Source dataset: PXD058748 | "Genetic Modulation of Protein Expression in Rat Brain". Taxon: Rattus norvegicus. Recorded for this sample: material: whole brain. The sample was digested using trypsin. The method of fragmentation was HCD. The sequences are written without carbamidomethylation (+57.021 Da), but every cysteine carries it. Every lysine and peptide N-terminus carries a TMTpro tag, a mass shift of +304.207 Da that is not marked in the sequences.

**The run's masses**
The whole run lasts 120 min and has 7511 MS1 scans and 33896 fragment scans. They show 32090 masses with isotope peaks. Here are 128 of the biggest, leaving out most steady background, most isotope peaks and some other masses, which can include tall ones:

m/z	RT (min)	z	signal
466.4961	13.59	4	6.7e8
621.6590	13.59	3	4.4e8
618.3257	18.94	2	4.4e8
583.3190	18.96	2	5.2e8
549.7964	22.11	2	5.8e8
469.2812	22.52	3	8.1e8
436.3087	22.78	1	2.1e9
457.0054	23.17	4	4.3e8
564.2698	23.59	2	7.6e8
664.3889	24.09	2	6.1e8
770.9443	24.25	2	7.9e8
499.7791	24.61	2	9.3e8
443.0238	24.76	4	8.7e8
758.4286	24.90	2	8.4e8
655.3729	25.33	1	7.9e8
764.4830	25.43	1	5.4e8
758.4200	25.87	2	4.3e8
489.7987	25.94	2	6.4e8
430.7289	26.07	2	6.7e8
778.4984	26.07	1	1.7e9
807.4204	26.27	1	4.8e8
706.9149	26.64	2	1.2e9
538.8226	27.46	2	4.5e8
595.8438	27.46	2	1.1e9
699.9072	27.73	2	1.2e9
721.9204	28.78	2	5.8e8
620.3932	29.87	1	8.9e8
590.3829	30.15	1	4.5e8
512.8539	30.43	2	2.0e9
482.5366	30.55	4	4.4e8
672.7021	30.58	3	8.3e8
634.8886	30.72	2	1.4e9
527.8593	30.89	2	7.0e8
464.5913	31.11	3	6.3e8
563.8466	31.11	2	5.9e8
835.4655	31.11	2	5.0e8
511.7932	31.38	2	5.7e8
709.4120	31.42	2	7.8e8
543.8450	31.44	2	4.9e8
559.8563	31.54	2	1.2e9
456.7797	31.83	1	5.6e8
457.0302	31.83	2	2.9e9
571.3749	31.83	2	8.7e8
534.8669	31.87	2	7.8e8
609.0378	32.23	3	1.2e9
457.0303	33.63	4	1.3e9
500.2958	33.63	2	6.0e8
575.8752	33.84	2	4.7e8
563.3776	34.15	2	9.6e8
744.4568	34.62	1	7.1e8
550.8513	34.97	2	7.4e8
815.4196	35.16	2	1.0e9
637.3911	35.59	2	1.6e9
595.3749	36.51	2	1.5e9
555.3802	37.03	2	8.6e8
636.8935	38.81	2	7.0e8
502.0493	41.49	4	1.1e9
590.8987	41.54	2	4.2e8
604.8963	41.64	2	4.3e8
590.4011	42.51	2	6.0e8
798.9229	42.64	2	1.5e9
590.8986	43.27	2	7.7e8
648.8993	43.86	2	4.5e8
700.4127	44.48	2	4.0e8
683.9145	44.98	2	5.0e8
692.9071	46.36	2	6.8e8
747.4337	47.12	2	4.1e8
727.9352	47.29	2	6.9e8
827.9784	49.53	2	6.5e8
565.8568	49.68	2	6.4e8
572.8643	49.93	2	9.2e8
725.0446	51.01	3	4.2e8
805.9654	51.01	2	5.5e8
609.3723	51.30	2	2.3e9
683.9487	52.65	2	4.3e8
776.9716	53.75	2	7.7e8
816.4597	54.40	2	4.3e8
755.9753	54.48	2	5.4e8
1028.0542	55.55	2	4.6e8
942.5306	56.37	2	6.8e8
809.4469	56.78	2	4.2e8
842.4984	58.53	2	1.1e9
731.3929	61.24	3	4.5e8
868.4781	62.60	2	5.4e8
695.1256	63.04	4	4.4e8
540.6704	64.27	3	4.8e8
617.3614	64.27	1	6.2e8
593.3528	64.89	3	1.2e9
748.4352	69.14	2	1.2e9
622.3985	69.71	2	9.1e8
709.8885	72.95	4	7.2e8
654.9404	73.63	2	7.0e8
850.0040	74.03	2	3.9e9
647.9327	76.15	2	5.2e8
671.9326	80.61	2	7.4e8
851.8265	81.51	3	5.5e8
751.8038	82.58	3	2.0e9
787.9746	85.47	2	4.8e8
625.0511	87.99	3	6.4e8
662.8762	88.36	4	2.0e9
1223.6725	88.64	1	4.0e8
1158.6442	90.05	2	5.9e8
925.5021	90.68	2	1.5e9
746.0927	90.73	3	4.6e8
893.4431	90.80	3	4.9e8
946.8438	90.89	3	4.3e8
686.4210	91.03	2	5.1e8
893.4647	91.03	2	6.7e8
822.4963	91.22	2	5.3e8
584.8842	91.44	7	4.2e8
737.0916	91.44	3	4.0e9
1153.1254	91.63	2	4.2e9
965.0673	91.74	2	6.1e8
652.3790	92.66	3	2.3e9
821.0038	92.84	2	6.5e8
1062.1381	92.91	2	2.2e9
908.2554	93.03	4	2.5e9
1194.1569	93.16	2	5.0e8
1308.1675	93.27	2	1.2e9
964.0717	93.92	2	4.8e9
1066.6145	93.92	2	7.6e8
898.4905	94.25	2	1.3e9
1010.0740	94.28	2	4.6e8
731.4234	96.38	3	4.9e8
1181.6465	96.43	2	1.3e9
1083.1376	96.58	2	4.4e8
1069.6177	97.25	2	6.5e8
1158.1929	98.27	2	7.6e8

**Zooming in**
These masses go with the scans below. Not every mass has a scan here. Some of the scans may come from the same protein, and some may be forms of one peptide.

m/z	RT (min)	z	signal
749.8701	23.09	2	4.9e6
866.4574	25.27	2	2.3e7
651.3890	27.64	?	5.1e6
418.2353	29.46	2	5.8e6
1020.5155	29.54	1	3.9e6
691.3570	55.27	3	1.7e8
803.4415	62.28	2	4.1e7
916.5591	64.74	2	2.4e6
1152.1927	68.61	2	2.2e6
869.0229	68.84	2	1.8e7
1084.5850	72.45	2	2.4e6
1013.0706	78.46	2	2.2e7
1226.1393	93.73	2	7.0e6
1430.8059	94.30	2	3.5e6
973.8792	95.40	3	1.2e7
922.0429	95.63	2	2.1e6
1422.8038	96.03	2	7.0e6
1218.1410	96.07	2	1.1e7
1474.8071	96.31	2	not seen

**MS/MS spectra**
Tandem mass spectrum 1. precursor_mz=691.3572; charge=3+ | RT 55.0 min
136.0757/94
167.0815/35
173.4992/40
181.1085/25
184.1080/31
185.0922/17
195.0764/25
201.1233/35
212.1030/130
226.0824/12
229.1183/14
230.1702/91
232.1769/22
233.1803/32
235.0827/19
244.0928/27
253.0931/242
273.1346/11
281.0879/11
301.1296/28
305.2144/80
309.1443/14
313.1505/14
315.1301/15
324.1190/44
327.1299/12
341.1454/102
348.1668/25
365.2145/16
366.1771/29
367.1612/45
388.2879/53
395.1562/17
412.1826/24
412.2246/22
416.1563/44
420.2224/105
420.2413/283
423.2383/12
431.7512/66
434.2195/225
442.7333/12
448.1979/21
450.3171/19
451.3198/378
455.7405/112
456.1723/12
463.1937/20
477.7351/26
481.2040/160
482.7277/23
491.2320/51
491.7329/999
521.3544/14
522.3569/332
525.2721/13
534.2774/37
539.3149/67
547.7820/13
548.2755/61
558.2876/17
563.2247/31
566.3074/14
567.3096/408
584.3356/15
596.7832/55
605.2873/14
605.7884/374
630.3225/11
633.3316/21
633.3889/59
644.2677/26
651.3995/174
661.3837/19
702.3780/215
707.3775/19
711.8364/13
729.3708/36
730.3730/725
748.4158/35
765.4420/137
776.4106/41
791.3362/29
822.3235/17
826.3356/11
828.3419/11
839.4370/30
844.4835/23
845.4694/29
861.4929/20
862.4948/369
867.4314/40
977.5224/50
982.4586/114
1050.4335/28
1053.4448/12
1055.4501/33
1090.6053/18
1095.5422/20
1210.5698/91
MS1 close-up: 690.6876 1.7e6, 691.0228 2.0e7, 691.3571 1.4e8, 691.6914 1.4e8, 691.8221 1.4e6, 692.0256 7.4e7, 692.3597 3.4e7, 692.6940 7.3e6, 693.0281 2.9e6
Putative IDs:
#1 DFYHDLDPNEAK (99%)
Source protein: Heat shock 70 kDa protein 12A (Hspa12a, A0A8I6A691)
Fragment assignments: 451.3198 y1; 522.3569 y2; 651.3995 y3; 765.4420 y4; 862.4948 y5; 431.7512 y5 2+; 977.5224 y6; 1090.6053 y7; 420.2413 b1; 567.3096 b2; 730.3730 b3; 867.4314 b4; 434.2195 b4 2+; 982.4586 b5; 491.7329 b5 2+; 1095.5422 b6; 548.2755 b6 2+; 1210.5698 b7; 605.7884 b7 2+; 633.3889 y3-H2O; 748.4158 y4-NH3; 844.4835 y5-H2O; 845.4694 y5-NH3; 423.2383 y5-NH3 2+; 482.7277 b5-H2O 2+; 596.7832 b7-H2O 2+; 539.3149 a2; 702.3780 a3; 839.4370 a4; 184.1080 internal-PN-CO; 201.1233 internal-DL-CO; 212.1030 internal-PN; 226.0824 internal-NE-H2O; 229.1183 internal-DL; 244.0928 internal-NE; 253.0931 internal-HD; 273.1346 internal-YH-CO; 301.1296 internal-YH; 315.1301 internal-NEA; 327.1299 internal-DPN; 341.1454 internal-PNE; 366.1771 internal-HDL; 412.1826 internal-PNEA; 416.1563 internal-YHD; 448.1979 internal-FYH; 456.1723 internal-DPNE; 481.2040 internal-HDLD; 563.2247 internal-FYHD; 136.0757 imm Y; 305.2144 whole tag

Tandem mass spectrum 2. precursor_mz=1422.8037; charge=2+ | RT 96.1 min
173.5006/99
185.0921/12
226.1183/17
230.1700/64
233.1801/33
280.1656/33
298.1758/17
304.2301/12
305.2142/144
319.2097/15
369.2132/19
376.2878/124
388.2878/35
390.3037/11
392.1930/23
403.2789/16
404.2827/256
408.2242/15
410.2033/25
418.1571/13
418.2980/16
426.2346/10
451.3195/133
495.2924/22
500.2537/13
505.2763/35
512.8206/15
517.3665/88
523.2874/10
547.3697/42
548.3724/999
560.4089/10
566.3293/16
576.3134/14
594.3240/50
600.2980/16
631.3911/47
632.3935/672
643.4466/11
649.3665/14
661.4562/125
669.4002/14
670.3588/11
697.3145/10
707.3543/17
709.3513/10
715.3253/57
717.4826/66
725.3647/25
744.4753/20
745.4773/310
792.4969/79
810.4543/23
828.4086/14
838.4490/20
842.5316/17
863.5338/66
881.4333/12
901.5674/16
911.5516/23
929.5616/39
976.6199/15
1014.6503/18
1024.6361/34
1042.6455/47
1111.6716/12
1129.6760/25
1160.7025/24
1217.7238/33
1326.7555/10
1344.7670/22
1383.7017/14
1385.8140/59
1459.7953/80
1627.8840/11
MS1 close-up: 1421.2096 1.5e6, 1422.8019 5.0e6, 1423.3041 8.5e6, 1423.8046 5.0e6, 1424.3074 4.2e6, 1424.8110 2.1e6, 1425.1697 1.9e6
Putative IDs:
#1 VLDLPSLSSQDPAGPSLAMLPK (99%)
Source protein: Inter alpha-trypsin inhibitor, heavy chain 4 (Itih4, F7EYF5)
Fragment assignments: 451.3195 y1; 548.3724 y2; 661.4562 y3; 792.4969 y4; 863.5338 y5; 976.6199 y6; 1160.7025 y8; 1217.7238 y9; 1385.8140 y11; 404.2827 b1; 517.3665 b2; 632.3935 b3; 745.4773 b4; 842.5316 b5; 929.5616 b6; 1042.6455 b7; 1129.6760 b8; 1344.7670 b10; 1459.7953 b11; 1627.8840 b13; 643.4466 y3-H2O; 911.5516 b6-H2O; 1024.6361 b7-H2O; 1111.6716 b8-H2O; 1326.7555 b10-H2O; 376.2878 a1; 717.4826 a4; 901.5674 a6; 1014.6503 a7; 185.0921 internal-PS; 226.1183 internal-PAG; 280.1656 internal-LPS-H2O; 298.1758 internal-LPS; 369.2132 internal-PSLA; 410.2033 internal-PAGPS; 418.1571 internal-SSQD; 500.2537 internal-PSLAM; 523.2874 internal-PAGPSL; 600.2980 internal-PSLSSQ; 305.2142 whole tag

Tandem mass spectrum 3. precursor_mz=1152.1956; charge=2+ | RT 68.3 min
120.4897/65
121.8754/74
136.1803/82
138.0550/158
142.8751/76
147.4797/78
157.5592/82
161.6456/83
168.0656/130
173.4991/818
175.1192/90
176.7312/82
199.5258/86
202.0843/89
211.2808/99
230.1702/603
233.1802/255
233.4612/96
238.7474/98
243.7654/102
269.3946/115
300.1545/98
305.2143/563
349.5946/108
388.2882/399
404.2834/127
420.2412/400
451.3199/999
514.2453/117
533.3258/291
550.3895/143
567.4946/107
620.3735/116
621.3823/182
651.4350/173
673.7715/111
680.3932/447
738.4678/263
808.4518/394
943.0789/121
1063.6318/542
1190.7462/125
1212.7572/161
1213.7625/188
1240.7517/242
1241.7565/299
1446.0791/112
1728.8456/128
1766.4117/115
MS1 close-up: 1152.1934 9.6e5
Putative IDs:
#1 DLFQKPEVSTVK (99%)
Source protein: Heat shock 70 kDa protein 12A (Hspa12a, A0A8I6A691)
Fragment assignments: 451.3199 y1; 550.3895 y2; 651.4350 y3; 738.4678 y4; 1063.6318 y7; 420.2412 b1; 533.3258 b2; 680.3932 b3; 808.4518 b4; 1240.7517 b5; 1212.7572 a5; 305.2143 whole tag; 1213.7625 a5 isotope; 1241.7565 b5 isotope

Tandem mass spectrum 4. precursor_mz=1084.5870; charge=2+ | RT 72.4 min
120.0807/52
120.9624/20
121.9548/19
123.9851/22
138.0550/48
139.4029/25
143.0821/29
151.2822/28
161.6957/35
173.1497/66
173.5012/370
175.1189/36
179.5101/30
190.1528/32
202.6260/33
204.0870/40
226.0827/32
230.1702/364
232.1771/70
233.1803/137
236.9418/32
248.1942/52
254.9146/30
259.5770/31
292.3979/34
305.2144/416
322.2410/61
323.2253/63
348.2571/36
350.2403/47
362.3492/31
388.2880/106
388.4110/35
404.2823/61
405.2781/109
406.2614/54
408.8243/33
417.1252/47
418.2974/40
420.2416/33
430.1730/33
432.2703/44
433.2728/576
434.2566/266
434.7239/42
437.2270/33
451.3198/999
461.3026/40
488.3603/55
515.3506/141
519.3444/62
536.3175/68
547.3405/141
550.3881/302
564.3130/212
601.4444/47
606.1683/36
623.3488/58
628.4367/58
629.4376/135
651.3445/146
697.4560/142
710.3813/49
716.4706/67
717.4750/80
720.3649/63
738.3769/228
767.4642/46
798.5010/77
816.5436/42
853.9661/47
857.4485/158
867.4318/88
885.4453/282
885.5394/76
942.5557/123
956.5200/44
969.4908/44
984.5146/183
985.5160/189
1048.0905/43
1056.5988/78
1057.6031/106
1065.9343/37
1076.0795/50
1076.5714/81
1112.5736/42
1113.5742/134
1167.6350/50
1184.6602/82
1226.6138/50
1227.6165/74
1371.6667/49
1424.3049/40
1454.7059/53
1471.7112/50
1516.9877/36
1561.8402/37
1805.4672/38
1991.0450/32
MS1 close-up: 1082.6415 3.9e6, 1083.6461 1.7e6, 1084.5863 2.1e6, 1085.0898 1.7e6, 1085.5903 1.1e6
Putative IDs:
#1 QMSSFVQNGSTFVK (99%)
Source protein: Glycogen debranching enzyme (Agl, A6HVA9)
Fragment assignments: 451.3198 y1; 550.3881 y2; 697.4560 y3; 798.5010 y4; 885.5394 y5; 942.5557 y6; 1056.5988 y7; 1184.6602 y8; 433.2728 b1; 564.3130 b2; 651.3445 b3; 738.3769 b4; 885.4453 b5; 984.5146 b6; 1112.5736 b7; 1226.6138 b8; 1471.7112 b11; 1167.6350 y8-NH3; 720.3649 b4-H2O; 867.4318 b5-H2O; 405.2781 a1; 536.3175 a2; 623.3488 a3; 710.3813 a4; 857.4485 a5; 956.5200 a6; 1076.0795 p-NH3 2+; 120.0807 imm F; 305.2144 whole tag; 985.5160 b6 isotope; 1227.6165 b8 isotope

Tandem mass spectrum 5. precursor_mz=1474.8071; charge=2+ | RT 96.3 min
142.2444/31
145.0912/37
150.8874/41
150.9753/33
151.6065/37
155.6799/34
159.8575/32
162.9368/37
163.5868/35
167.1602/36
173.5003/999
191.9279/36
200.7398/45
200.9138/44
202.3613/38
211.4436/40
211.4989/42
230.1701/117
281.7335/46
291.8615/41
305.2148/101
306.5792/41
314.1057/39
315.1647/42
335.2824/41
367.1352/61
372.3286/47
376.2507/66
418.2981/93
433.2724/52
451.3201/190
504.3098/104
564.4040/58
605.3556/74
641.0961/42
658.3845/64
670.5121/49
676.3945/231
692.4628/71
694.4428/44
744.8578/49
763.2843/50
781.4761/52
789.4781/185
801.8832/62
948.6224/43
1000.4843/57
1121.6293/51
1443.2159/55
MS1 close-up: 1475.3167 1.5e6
Putative IDs:
#1 AQTALPYAMNSEFSSVLAAQLK (90%)
Source protein: Vesicle-associated membrane protein 7 (Vamp7, Q9JHW5)
Fragment assignments: 451.3201 y1; 564.4040 y2; 692.4628 y3; 376.2507 b1; 504.3098 b2; 605.3556 b3; 676.3945 b4; 789.4781 b5; 658.3845 b4-H2O; 305.2148 whole tag

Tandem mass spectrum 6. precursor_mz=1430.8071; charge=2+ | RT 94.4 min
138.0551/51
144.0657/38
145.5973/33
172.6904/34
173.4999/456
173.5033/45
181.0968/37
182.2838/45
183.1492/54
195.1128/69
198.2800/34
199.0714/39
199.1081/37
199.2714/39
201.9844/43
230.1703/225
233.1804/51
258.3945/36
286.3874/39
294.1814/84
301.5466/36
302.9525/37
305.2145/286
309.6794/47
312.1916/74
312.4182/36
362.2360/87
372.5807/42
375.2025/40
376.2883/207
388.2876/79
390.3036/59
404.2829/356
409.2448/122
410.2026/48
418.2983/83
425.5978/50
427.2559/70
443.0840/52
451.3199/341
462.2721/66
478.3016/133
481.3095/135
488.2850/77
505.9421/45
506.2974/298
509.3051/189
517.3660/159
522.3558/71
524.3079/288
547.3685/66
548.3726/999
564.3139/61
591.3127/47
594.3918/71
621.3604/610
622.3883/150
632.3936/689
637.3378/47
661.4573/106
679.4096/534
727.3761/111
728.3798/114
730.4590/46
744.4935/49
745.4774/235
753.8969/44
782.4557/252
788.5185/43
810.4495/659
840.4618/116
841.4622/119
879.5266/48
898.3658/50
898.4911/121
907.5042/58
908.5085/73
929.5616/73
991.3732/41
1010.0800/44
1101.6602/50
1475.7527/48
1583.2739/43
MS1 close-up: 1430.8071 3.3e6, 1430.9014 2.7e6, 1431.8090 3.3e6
Against scan 2, the neutral mass is about 16.01 Da heavier. Shared peaks include that scan's b1, b2, b3, b4, b6, y1, y2 and y3. Moved by the same mass: scan 2's y5 to 879.5266.
Putative IDs:
#1 VLDLPSLSSQDPAGPSLAM[Oxidation]LPK (90%)
Source protein: Inter alpha-trypsin inhibitor, heavy chain 4 (Itih4, F7EYF5)
Fragment assignments: 451.3199 y1; 548.3726 y2; 661.4573 y3; 879.5266 y5; 404.2829 b1; 517.3660 b2; 632.3936 b3; 745.4774 b4; 929.5616 b6; 744.4935 y4-CH4SO; 376.2883 a1; 410.2026 internal-PAGPS; 305.2145 whole tag

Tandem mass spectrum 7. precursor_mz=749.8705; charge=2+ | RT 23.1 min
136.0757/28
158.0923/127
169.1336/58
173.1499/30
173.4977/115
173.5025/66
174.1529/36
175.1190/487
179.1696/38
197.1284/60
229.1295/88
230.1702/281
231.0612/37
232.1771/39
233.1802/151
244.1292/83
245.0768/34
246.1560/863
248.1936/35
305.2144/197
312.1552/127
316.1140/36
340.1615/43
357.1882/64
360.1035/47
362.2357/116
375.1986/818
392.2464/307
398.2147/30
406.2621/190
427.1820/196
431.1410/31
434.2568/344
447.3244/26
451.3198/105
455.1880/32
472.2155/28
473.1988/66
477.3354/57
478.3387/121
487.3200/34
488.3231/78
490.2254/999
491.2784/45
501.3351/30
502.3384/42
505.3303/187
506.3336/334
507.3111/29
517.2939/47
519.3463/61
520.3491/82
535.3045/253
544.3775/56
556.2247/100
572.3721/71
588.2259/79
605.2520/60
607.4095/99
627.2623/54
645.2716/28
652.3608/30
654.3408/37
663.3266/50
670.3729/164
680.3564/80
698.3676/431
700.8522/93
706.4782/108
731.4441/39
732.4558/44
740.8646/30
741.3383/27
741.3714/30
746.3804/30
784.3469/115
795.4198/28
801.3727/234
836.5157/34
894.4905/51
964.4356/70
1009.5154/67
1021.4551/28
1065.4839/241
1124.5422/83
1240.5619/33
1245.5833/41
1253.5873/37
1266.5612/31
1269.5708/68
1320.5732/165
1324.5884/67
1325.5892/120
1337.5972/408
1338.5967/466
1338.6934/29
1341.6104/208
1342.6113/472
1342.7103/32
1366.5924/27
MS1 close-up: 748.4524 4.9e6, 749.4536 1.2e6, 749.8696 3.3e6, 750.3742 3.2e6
Putative IDs:
#1 ETYPVDDEAR (99%)
Source protein: Serine/threonine-protein kinase LMTK2 (Lmtk2, D3ZBH5)
Fragment assignments: 175.1190 y1; 246.1560 y2; 375.1986 y3; 490.2254 y4; 605.2520 y5; 801.3727 y7; 964.4356 y8; 1065.4839 y9; 434.2568 b1; 535.3045 b2; 698.3676 b3; 795.4198 b4; 894.4905 b5; 1009.5154 b6; 1124.5422 b7; 1253.5873 b8; 158.0923 y1-NH3; 229.1295 y2-NH3; 357.1882 y3-H2O; 472.2155 y4-H2O; 473.1988 y4-NH3; 588.2259 y5-NH3; 784.3469 y7-NH3; 517.2939 b2-H2O; 680.3564 b3-H2O; 406.2621 a1; 507.3111 a2; 670.3729 a3; 740.8646 p-H2O 2+; 169.1336 internal-PV-CO; 197.1284 internal-PV; 231.0612 internal-DD; 245.0768 internal-DE; 312.1552 internal-PVD; 316.1140 internal-DEA; 360.1035 internal-DDE; 427.1820 internal-PVDD; 431.1410 internal-DDEA; 556.2247 internal-PVDDE; 627.2623 internal-PVDDEA; 136.0757 imm Y; 305.2144 whole tag; 741.3714 p-H2O 2+ isotope

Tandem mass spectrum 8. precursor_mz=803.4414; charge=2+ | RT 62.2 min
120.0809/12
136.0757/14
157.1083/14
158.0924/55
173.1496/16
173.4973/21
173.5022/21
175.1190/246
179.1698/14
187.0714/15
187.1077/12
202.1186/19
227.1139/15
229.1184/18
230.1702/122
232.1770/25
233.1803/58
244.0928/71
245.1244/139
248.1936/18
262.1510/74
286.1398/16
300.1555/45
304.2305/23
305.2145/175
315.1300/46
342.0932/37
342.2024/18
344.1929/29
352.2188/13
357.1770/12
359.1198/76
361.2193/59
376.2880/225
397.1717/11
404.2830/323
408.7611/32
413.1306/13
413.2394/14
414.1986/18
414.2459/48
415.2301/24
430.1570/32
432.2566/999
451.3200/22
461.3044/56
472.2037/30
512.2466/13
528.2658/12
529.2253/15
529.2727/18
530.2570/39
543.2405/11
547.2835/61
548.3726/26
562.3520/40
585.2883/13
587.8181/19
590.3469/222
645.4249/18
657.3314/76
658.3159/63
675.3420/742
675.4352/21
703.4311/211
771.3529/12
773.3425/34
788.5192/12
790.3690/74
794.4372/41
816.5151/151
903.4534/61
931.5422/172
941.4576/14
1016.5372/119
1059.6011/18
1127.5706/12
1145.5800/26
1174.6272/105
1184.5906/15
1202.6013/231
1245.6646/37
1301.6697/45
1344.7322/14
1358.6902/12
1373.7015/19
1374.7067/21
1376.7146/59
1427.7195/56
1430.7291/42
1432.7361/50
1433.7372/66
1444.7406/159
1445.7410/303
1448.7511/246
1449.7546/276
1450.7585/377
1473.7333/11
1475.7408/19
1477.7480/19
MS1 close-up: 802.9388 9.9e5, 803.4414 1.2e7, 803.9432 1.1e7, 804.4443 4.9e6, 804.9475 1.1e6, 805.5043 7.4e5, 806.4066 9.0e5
Putative IDs:
#1 VGELLDQDAVSR (99%)
Source protein: ADP-ribosylhydrolase ARH3 (Adprs, F7FP45)
Fragment assignments: 175.1190 y1; 262.1510 y2; 361.2193 y3; 432.2566 y4; 547.2835 y5; 675.3420 y6; 790.3690 y7; 903.4534 y8; 1016.5372 y9; 1145.5800 y10; 1202.6013 y11; 404.2830 b1; 461.3044 b2; 590.3469 b3; 703.4311 b4; 816.5151 b5; 931.5422 b6; 1059.6011 b7; 1174.6272 b8; 1245.6646 b9; 1344.7322 b10; 157.1083 y1-H2O; 158.0924 y1-NH3; 245.1244 y2-NH3; 344.1929 y3-NH3; 414.2459 y4-H2O; 415.2301 y4-NH3; 529.2727 y5-H2O; 530.2570 y5-NH3; 657.3314 y6-H2O; 658.3159 y6-NH3; 773.3425 y7-NH3; 1127.5706 y10-H2O; 1184.5906 y11-H2O; 376.2880 a1; 562.3520 a3; 675.4352 a4; 788.5192 a5; 794.4372 p-H2O 2+; 187.0714 internal-GE; 187.1077 internal-VS; 229.1184 internal-LD; 244.0928 internal-DQ; 286.1398 internal-DAV; 300.1555 internal-GEL; 315.1300 internal-QDA; 342.2024 internal-LLD; 357.1770 internal-LDQ; 359.1198 internal-DQD; 413.2394 internal-GELL; 414.1986 internal-QDAV; 430.1570 internal-DQDA; 472.2037 internal-LDQD; 305.2145 whole tag

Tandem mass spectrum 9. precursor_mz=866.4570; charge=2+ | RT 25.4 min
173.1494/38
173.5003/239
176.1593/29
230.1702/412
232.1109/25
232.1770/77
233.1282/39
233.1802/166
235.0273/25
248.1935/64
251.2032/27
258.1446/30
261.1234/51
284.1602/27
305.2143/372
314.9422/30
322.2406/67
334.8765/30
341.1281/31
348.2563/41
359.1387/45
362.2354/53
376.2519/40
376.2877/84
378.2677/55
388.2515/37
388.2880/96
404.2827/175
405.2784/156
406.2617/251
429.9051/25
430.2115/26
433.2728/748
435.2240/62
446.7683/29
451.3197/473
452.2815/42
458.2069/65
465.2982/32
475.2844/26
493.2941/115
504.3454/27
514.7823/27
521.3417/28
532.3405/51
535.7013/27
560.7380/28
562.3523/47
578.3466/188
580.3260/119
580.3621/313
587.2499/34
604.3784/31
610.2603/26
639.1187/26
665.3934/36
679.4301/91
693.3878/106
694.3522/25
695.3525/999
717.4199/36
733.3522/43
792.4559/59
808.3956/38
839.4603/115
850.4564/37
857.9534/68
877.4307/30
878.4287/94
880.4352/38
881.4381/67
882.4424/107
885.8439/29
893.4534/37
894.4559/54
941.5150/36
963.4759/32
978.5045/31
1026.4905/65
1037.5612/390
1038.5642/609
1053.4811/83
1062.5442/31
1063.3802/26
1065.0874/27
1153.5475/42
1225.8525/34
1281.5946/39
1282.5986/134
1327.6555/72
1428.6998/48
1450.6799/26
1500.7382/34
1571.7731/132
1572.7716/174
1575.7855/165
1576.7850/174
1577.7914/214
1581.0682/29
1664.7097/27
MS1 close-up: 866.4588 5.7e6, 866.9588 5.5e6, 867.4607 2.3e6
Putative IDs:
#1 TSSDPTCVEK (99%)
Source protein: Exportin-1 (Xpo1, Q80U96)
Fragment assignments: 451.3197 y1; 580.3621 y2; 679.4301 y3; 839.4603 y4; 1037.5612 y6; 406.2617 b1; 493.2941 b2; 580.3260 b3; 695.3525 b4; 893.4534 b6; 1053.4811 b7; 1281.5946 b9; 562.3523 y2-H2O; 475.2844 b2-H2O; 378.2677 a1; 465.2982 a2; 341.1281 internal-PTC-H2O; 359.1387 internal-PTC; 458.2069 internal-PTCV; 587.2499 internal-PTCVE; 305.2143 whole tag

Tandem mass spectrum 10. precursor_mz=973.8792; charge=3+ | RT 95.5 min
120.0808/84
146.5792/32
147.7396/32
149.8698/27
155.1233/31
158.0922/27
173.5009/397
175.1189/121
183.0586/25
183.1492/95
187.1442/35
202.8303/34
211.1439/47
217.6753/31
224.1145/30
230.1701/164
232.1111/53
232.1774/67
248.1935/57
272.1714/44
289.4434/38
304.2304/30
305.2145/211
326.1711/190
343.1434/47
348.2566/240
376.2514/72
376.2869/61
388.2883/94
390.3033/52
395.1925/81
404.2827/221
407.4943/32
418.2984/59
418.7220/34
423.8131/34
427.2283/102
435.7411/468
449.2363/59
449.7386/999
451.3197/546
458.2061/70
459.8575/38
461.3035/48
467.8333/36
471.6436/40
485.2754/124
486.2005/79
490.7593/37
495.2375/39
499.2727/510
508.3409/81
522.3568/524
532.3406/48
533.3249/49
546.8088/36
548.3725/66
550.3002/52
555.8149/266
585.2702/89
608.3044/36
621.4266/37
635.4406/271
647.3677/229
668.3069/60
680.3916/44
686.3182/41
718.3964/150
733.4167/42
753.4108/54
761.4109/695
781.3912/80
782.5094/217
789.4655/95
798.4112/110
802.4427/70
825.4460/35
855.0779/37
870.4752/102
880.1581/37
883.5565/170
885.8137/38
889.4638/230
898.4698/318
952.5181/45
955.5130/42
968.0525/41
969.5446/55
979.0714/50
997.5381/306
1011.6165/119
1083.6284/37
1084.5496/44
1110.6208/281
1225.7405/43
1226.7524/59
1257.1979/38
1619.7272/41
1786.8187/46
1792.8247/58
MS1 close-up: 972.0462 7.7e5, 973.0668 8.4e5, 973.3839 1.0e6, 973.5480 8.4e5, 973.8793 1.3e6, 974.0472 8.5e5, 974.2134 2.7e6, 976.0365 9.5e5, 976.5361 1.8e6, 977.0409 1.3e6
Putative IDs:
#1 VGADNHVLPLDCVTLQTFLAK (99%)
Source protein: Glycogen debranching enzyme (Agl, A6HVA9)
Fragment assignments: 451.3197 y1; 522.3568 y2; 635.4406 y3; 782.5094 y4; 883.5565 y5; 1011.6165 y6; 1225.7405 y8; 404.2827 b1; 461.3035 b2; 532.3406 b3; 647.3677 b4; 761.4109 b5; 898.4698 b6; 449.7386 b6 2+; 997.5381 b7; 499.2727 b7 2+; 1110.6208 b8; 555.8149 b8 2+; 718.3964 b11 2+; 798.4112 b12 2+; 490.7593 b7-NH3 2+; 546.8088 b8-H2O 2+; 889.4638 b14-H2O 2+; 376.2869 a1; 733.4167 a5; 870.4752 a6; 969.5446 a7; 183.1492 internal-LP-CO; 211.1439 internal-LP; 326.1711 internal-PLD; 486.2005 internal-PLDC; 585.2702 internal-PLDCV; 686.3182 internal-PLDCVT; 120.0808 imm F; 305.2145 whole tag; 1226.7524 y8 isotope

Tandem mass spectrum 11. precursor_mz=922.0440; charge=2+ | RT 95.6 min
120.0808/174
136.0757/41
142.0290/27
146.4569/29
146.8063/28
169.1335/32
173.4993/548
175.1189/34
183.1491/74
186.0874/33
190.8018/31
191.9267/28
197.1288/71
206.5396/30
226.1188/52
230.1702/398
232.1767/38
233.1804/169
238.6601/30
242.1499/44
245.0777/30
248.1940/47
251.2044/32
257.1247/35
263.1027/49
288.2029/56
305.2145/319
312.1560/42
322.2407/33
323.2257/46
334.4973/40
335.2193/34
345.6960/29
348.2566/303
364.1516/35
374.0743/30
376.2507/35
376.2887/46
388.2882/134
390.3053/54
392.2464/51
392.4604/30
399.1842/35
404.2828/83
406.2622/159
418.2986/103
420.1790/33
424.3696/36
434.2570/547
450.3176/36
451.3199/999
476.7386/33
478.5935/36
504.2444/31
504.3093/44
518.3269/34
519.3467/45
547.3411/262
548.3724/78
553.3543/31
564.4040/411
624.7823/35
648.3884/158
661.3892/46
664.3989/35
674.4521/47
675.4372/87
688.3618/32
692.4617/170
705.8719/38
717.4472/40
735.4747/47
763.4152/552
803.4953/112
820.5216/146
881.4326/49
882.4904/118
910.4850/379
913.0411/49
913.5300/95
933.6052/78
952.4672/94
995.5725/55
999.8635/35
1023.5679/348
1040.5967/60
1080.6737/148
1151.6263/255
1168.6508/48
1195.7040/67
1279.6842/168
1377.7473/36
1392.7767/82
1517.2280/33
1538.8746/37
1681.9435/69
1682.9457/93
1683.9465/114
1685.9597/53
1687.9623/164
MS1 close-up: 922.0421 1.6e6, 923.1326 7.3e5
Putative IDs:
#1 ELTDFLQQLK (99%)
Source protein: RING-type E3 ubiquitin transferase (Dzip3, D4A1V8)
Fragment assignments: 451.3199 y1; 564.4040 y2; 692.4617 y3; 820.5216 y4; 933.6052 y5; 1080.6737 y6; 1195.7040 y7; 434.2570 b1; 547.3411 b2; 648.3884 b3; 763.4152 b4; 910.4850 b5; 1023.5679 b6; 1151.6263 b7; 1279.6842 b8; 1392.7767 b9; 674.4521 y3-H2O; 675.4372 y3-NH3; 803.4953 y4-NH3; 406.2622 a1; 519.3467 a2; 882.4904 a5; 995.5725 a6; 913.0411 p-H2O 2+; 913.5300 p-NH3 2+; 242.1499 internal-LQ; 257.1247 internal-QQ; 263.1027 internal-DF; 364.1516 internal-TDF; 504.2444 internal-DFLQ; 120.0808 imm F; 305.2145 whole tag

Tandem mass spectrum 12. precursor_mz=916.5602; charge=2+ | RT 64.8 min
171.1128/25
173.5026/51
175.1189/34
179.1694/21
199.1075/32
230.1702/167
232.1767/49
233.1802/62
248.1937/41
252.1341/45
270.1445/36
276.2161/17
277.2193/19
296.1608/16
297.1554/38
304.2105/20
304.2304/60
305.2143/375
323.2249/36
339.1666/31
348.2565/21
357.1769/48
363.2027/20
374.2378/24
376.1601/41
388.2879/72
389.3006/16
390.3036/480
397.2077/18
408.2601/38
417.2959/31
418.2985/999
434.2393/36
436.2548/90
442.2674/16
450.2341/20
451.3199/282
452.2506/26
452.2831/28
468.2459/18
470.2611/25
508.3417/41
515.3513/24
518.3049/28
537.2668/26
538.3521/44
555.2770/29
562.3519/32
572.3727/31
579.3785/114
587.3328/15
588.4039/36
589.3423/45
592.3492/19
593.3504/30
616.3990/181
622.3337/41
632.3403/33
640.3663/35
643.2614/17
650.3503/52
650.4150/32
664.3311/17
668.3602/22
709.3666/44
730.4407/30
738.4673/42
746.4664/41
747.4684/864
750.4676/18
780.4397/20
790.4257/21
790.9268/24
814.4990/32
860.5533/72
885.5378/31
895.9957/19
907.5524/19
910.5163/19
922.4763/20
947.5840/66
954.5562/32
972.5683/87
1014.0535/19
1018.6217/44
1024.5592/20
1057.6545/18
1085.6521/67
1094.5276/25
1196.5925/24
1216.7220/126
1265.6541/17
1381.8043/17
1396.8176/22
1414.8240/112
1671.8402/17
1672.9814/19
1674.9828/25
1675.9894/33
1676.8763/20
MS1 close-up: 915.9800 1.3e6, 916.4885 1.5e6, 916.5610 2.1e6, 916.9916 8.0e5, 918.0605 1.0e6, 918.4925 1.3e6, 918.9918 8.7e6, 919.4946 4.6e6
Putative IDs:
#1 LPTPTASLPAQK (99%)
Source protein: WW domain-containing adaptor with coiled-coil (Wac, A0ABZ3NNR9)
Fragment assignments: 451.3199 y1; 579.3785 y2; 650.4150 y3; 747.4684 y4; 860.5533 y5; 947.5840 y6; 1018.6217 y7; 1216.7220 y9; 1414.8240 y11; 418.2985 b1; 515.3513 b2; 616.3990 b3; 814.4990 b5; 885.5378 b6; 972.5683 b7; 1085.6521 b8; 1381.8043 b11; 562.3519 y2-NH3; 730.4407 y4-NH3; 1396.8176 y11-H2O; 954.5562 b7-H2O; 390.3036 a1; 588.4039 a3; 1057.6545 a8; 907.5524 p-H2O 2+; 171.1128 internal-PT-CO; 199.1075 internal-PT; 252.1341 internal-PTA-H2O; 270.1445 internal-PTA; 296.1608 internal-PTP; 297.1554 internal-PAQ; 357.1769 internal-PTAS; 397.2077 internal-PTPT; 468.2459 internal-PTPTA; 470.2611 internal-PTASL; 555.2770 internal-PTPTAS; 305.2143 whole tag

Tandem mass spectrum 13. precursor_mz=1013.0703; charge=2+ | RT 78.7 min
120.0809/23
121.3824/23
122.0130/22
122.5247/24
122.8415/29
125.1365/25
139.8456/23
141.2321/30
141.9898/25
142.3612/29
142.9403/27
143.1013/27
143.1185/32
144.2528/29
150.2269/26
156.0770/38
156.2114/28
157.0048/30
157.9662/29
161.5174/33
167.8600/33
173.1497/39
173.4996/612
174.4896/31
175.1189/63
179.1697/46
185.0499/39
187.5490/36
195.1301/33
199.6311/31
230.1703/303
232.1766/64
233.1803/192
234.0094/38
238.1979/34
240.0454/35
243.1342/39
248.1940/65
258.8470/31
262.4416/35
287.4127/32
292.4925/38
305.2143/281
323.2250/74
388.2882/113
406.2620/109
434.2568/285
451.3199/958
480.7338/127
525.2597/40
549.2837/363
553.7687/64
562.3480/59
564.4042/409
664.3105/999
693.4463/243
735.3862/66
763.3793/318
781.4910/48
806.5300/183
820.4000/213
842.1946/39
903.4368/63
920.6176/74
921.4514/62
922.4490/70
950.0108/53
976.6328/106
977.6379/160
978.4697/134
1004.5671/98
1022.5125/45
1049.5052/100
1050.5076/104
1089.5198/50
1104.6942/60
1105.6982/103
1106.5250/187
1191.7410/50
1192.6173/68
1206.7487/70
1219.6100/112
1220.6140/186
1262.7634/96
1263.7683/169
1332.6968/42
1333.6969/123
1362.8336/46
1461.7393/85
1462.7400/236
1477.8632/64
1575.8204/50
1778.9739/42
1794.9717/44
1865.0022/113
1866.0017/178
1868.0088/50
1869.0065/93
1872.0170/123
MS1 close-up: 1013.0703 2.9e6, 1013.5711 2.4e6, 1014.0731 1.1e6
Putative IDs:
#1 EDDVGTGAGLLEIK (99%)
Source protein: T-complex protein 1 subunit gamma (Cct3, Q6P502)
Fragment assignments: 451.3199 y1; 564.4042 y2; 693.4463 y3; 806.5300 y4; 976.6328 y6; 1104.6942 y8; 1262.7634 y10; 434.2568 b1; 549.2837 b2; 664.3105 b3; 763.3793 b4; 820.4000 b5; 921.4514 b6; 978.4697 b7; 1049.5052 b8; 1106.5250 b9; 1219.6100 b10; 1332.6968 b11; 1461.7393 b12; 903.4368 b6-H2O; 406.2620 a1; 735.3862 a4; 1004.5671 p-NH3 2+; 243.1342 internal-LE; 305.2143 whole tag; 922.4490 b6 isotope; 1050.5076 b8 isotope

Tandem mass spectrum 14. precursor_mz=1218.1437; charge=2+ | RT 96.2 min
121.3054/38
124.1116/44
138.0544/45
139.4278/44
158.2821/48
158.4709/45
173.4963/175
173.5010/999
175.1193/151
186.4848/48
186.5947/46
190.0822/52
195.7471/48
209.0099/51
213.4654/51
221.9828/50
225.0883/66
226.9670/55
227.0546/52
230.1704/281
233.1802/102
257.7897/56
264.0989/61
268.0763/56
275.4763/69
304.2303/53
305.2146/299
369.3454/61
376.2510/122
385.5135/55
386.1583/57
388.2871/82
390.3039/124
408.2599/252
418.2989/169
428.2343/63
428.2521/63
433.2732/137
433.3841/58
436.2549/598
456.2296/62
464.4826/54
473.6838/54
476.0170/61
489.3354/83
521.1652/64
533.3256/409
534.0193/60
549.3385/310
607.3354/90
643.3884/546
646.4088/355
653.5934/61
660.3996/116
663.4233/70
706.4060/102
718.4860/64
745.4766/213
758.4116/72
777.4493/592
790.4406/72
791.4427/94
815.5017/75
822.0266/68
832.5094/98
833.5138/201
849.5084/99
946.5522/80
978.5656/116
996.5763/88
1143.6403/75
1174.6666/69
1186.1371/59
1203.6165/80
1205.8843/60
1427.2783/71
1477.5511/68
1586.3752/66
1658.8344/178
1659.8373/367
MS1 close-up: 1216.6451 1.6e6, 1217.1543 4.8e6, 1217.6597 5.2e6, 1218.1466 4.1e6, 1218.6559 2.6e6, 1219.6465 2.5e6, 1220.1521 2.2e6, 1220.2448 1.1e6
Putative IDs:
#1 MLLDPMGGIVMTNDGNAILR (90%)
Source protein: T-complex protein 1 subunit gamma (Cct3, Q6P502)
Fragment assignments: 175.1193 y1; 643.3884 y6; 758.4116 y7; 1203.6165 y11; 1658.8344 y16; 436.2549 b1; 549.3385 b2; 777.4493 b4; 408.2599 a1; 456.2296 internal-PMGGI; 305.2146 whole tag

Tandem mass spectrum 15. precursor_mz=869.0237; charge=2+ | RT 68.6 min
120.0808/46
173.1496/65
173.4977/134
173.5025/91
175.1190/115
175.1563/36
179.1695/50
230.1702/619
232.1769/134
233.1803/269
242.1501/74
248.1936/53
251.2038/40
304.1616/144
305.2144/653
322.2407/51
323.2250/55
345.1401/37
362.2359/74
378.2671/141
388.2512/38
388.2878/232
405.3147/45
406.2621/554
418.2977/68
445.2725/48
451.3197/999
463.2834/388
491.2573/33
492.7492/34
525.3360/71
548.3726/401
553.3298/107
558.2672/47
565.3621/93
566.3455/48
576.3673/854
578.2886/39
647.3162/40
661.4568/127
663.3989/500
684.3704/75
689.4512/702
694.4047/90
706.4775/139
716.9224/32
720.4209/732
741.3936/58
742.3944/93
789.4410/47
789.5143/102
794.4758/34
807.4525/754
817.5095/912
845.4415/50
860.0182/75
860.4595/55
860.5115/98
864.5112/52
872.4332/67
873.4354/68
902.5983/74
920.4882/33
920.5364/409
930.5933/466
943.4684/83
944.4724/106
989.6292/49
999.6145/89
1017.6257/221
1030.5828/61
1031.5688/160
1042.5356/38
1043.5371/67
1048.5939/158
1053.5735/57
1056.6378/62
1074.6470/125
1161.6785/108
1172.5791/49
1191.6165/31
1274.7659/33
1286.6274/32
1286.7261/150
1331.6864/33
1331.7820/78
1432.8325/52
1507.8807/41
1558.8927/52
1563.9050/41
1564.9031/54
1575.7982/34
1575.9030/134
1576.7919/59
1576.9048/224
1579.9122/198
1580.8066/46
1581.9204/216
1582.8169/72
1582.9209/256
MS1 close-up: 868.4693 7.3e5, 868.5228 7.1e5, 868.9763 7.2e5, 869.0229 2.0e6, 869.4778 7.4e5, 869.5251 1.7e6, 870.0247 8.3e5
Putative IDs:
#1 TGLLQLSGPDK (99%)
Source protein: Inter alpha-trypsin inhibitor, heavy chain 4 (Itih4, F7EYF5)
Fragment assignments: 451.3197 y1; 566.3455 y2; 663.3989 y3; 720.4209 y4; 807.4525 y5; 920.5364 y6; 1048.5939 y7; 1161.6785 y8; 1274.7659 y9; 1331.7820 y10; 406.2621 b1; 463.2834 b2; 576.3673 b3; 689.4512 b4; 817.5095 b5; 930.5933 b6; 1017.6257 b7; 1074.6470 b8; 1286.7261 b10; 789.4410 y5-H2O; 1030.5828 y7-H2O; 1031.5688 y7-NH3; 445.2725 b2-H2O; 999.6145 b7-H2O; 1056.6378 b8-H2O; 378.2671 a1; 548.3726 a3; 661.4568 a4; 789.5143 a5; 902.5983 a6; 989.6292 a7; 860.0182 p-H2O 2+; 860.5115 p-NH3 2+; 242.1501 internal-LQ; 305.2144 whole tag

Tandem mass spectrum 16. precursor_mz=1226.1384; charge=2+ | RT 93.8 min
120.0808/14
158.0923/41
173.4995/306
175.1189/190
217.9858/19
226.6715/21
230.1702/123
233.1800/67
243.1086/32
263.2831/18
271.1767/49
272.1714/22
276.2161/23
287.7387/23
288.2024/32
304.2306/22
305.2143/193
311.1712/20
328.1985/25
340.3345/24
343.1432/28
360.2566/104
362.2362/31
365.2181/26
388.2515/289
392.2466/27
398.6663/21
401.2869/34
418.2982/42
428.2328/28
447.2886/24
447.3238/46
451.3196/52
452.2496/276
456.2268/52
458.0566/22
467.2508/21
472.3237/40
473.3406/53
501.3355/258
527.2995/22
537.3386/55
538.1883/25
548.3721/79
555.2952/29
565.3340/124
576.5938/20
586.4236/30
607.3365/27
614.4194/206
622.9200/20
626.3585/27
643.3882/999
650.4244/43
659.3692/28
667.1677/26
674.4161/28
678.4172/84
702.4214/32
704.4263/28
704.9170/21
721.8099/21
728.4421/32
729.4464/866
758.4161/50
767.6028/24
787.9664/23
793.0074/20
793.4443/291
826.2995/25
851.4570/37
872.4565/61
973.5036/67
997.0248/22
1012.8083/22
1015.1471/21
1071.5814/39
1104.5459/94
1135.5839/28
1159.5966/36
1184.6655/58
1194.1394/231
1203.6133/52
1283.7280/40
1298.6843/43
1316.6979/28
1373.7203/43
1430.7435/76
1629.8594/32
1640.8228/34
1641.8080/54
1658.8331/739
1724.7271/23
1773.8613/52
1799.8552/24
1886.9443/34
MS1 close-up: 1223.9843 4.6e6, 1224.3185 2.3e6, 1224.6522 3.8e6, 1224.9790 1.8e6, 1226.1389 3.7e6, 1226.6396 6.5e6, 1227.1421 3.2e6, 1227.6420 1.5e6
Compared with scan 14, this peptide measures about 15.99 Da heavier. Recurring here: that scan's y1, y6, y7, y11 and y16. Moved by the same mass: scan 14's b1 to 452.2496, b2 to 565.3340, b4 to 793.4443.
Putative IDs:
#1 M[Oxidation]LLDPMGGIVMTNDGNAILR (99%)
Source protein: T-complex protein 1 subunit gamma (Cct3, Q6P502)
Fragment assignments: 175.1189 y1; 288.2024 y2; 401.2869 y3; 472.3237 y4; 643.3882 y6; 758.4161 y7; 872.4565 y8; 973.5036 y9; 1104.5459 y10; 1203.6133 y11; 1316.6979 y12; 1373.7203 y13; 1430.7435 y14; 1658.8331 y16; 1773.8613 y17; 1886.9443 y18; 452.2496 b1; 565.3340 b2; 678.4172 b3; 793.4443 b4; 1135.5839 b8; 158.0923 y1-NH3; 271.1767 y2-NH3; 626.3585 y6-NH3; 1298.6843 y12-H2O; 1640.8228 y16-H2O; 1641.8080 y16-NH3; 501.3355 b2-CH4SO; 614.4194 b3-CH4SO; 729.4464 b4-CH4SO; 1071.5814 b8-CH4SO; 1184.6655 b9-CH4SO; 1283.7280 b10-CH4SO; 1629.8594 b13-CH4SO; 537.3386 a2; 650.4244 a3; 1194.1394 p-CH4SO 2+; 243.1086 internal-GNA; 343.1432 internal-PMGG; 456.2268 internal-PMGGI; 555.2952 internal-PMGGIV; 305.2143 whole tag

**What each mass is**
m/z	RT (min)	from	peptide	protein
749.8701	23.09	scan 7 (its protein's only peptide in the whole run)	ETYPVDDEAR	Lmtk2 (rests on one peptide)
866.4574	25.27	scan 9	TSSDPTCVEK	Xpo1
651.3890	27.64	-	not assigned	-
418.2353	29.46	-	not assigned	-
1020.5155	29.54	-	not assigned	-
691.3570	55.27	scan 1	DFYHDLDPNEAK	Hspa12a
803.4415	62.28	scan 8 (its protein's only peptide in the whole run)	VGELLDQDAVSR	Adprs (rests on one peptide)
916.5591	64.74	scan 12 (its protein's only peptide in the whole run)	LPTPTASLPAQK	Wac (rests on one peptide)
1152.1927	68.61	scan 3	DLFQKPEVSTVK	Hspa12a
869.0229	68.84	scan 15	TGLLQLSGPDK	Itih4
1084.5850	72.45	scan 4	QMSSFVQNGSTFVK	Agl
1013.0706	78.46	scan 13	EDDVGTGAGLLEIK	Cct3
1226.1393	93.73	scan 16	M[Oxidation]LLDPMGGIVMTNDGNAILR	Cct3
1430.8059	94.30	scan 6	VLDLPSLSSQDPAGPSLAM[Oxidation]LPK	Itih4
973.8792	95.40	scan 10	VGADNHVLPLDCVTLQTFLAK	Agl
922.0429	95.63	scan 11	ELTDFLQQLK	Dzip3
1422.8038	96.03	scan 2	VLDLPSLSSQDPAGPSLAMLPK	Itih4
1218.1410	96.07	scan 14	MLLDPMGGIVMTNDGNAILR	Cct3
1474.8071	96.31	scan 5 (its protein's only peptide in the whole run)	AQTALPYAMNSEFSSVLAAQLK	Vamp7 (rests on one peptide)

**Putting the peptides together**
- Scans 1 and 3: 2 peptides of Heat shock 70 kDa protein 12A (Hspa12a, A0A8I6A691). These scans cover residues 136-147 and 481-492 of its 691 residues.
- Scans 2, 6 and 15: 2 peptides of Inter alpha-trypsin inhibitor, heavy chain 4 (Itih4, F7EYF5). These scans cover residues 700-721 and 841-851 of its 933 residues.
- Scans 4 and 10: 2 peptides of Glycogen debranching enzyme (Agl, A6HVA9). These scans cover residues 115-135 and 1025-1038 of its 1532 residues.
- Scans 13, 14 and 16: 2 peptides of T-complex protein 1 subunit gamma (Cct3, Q6P502). These scans cover residues 49-68 and 340-353 of its 545 residues.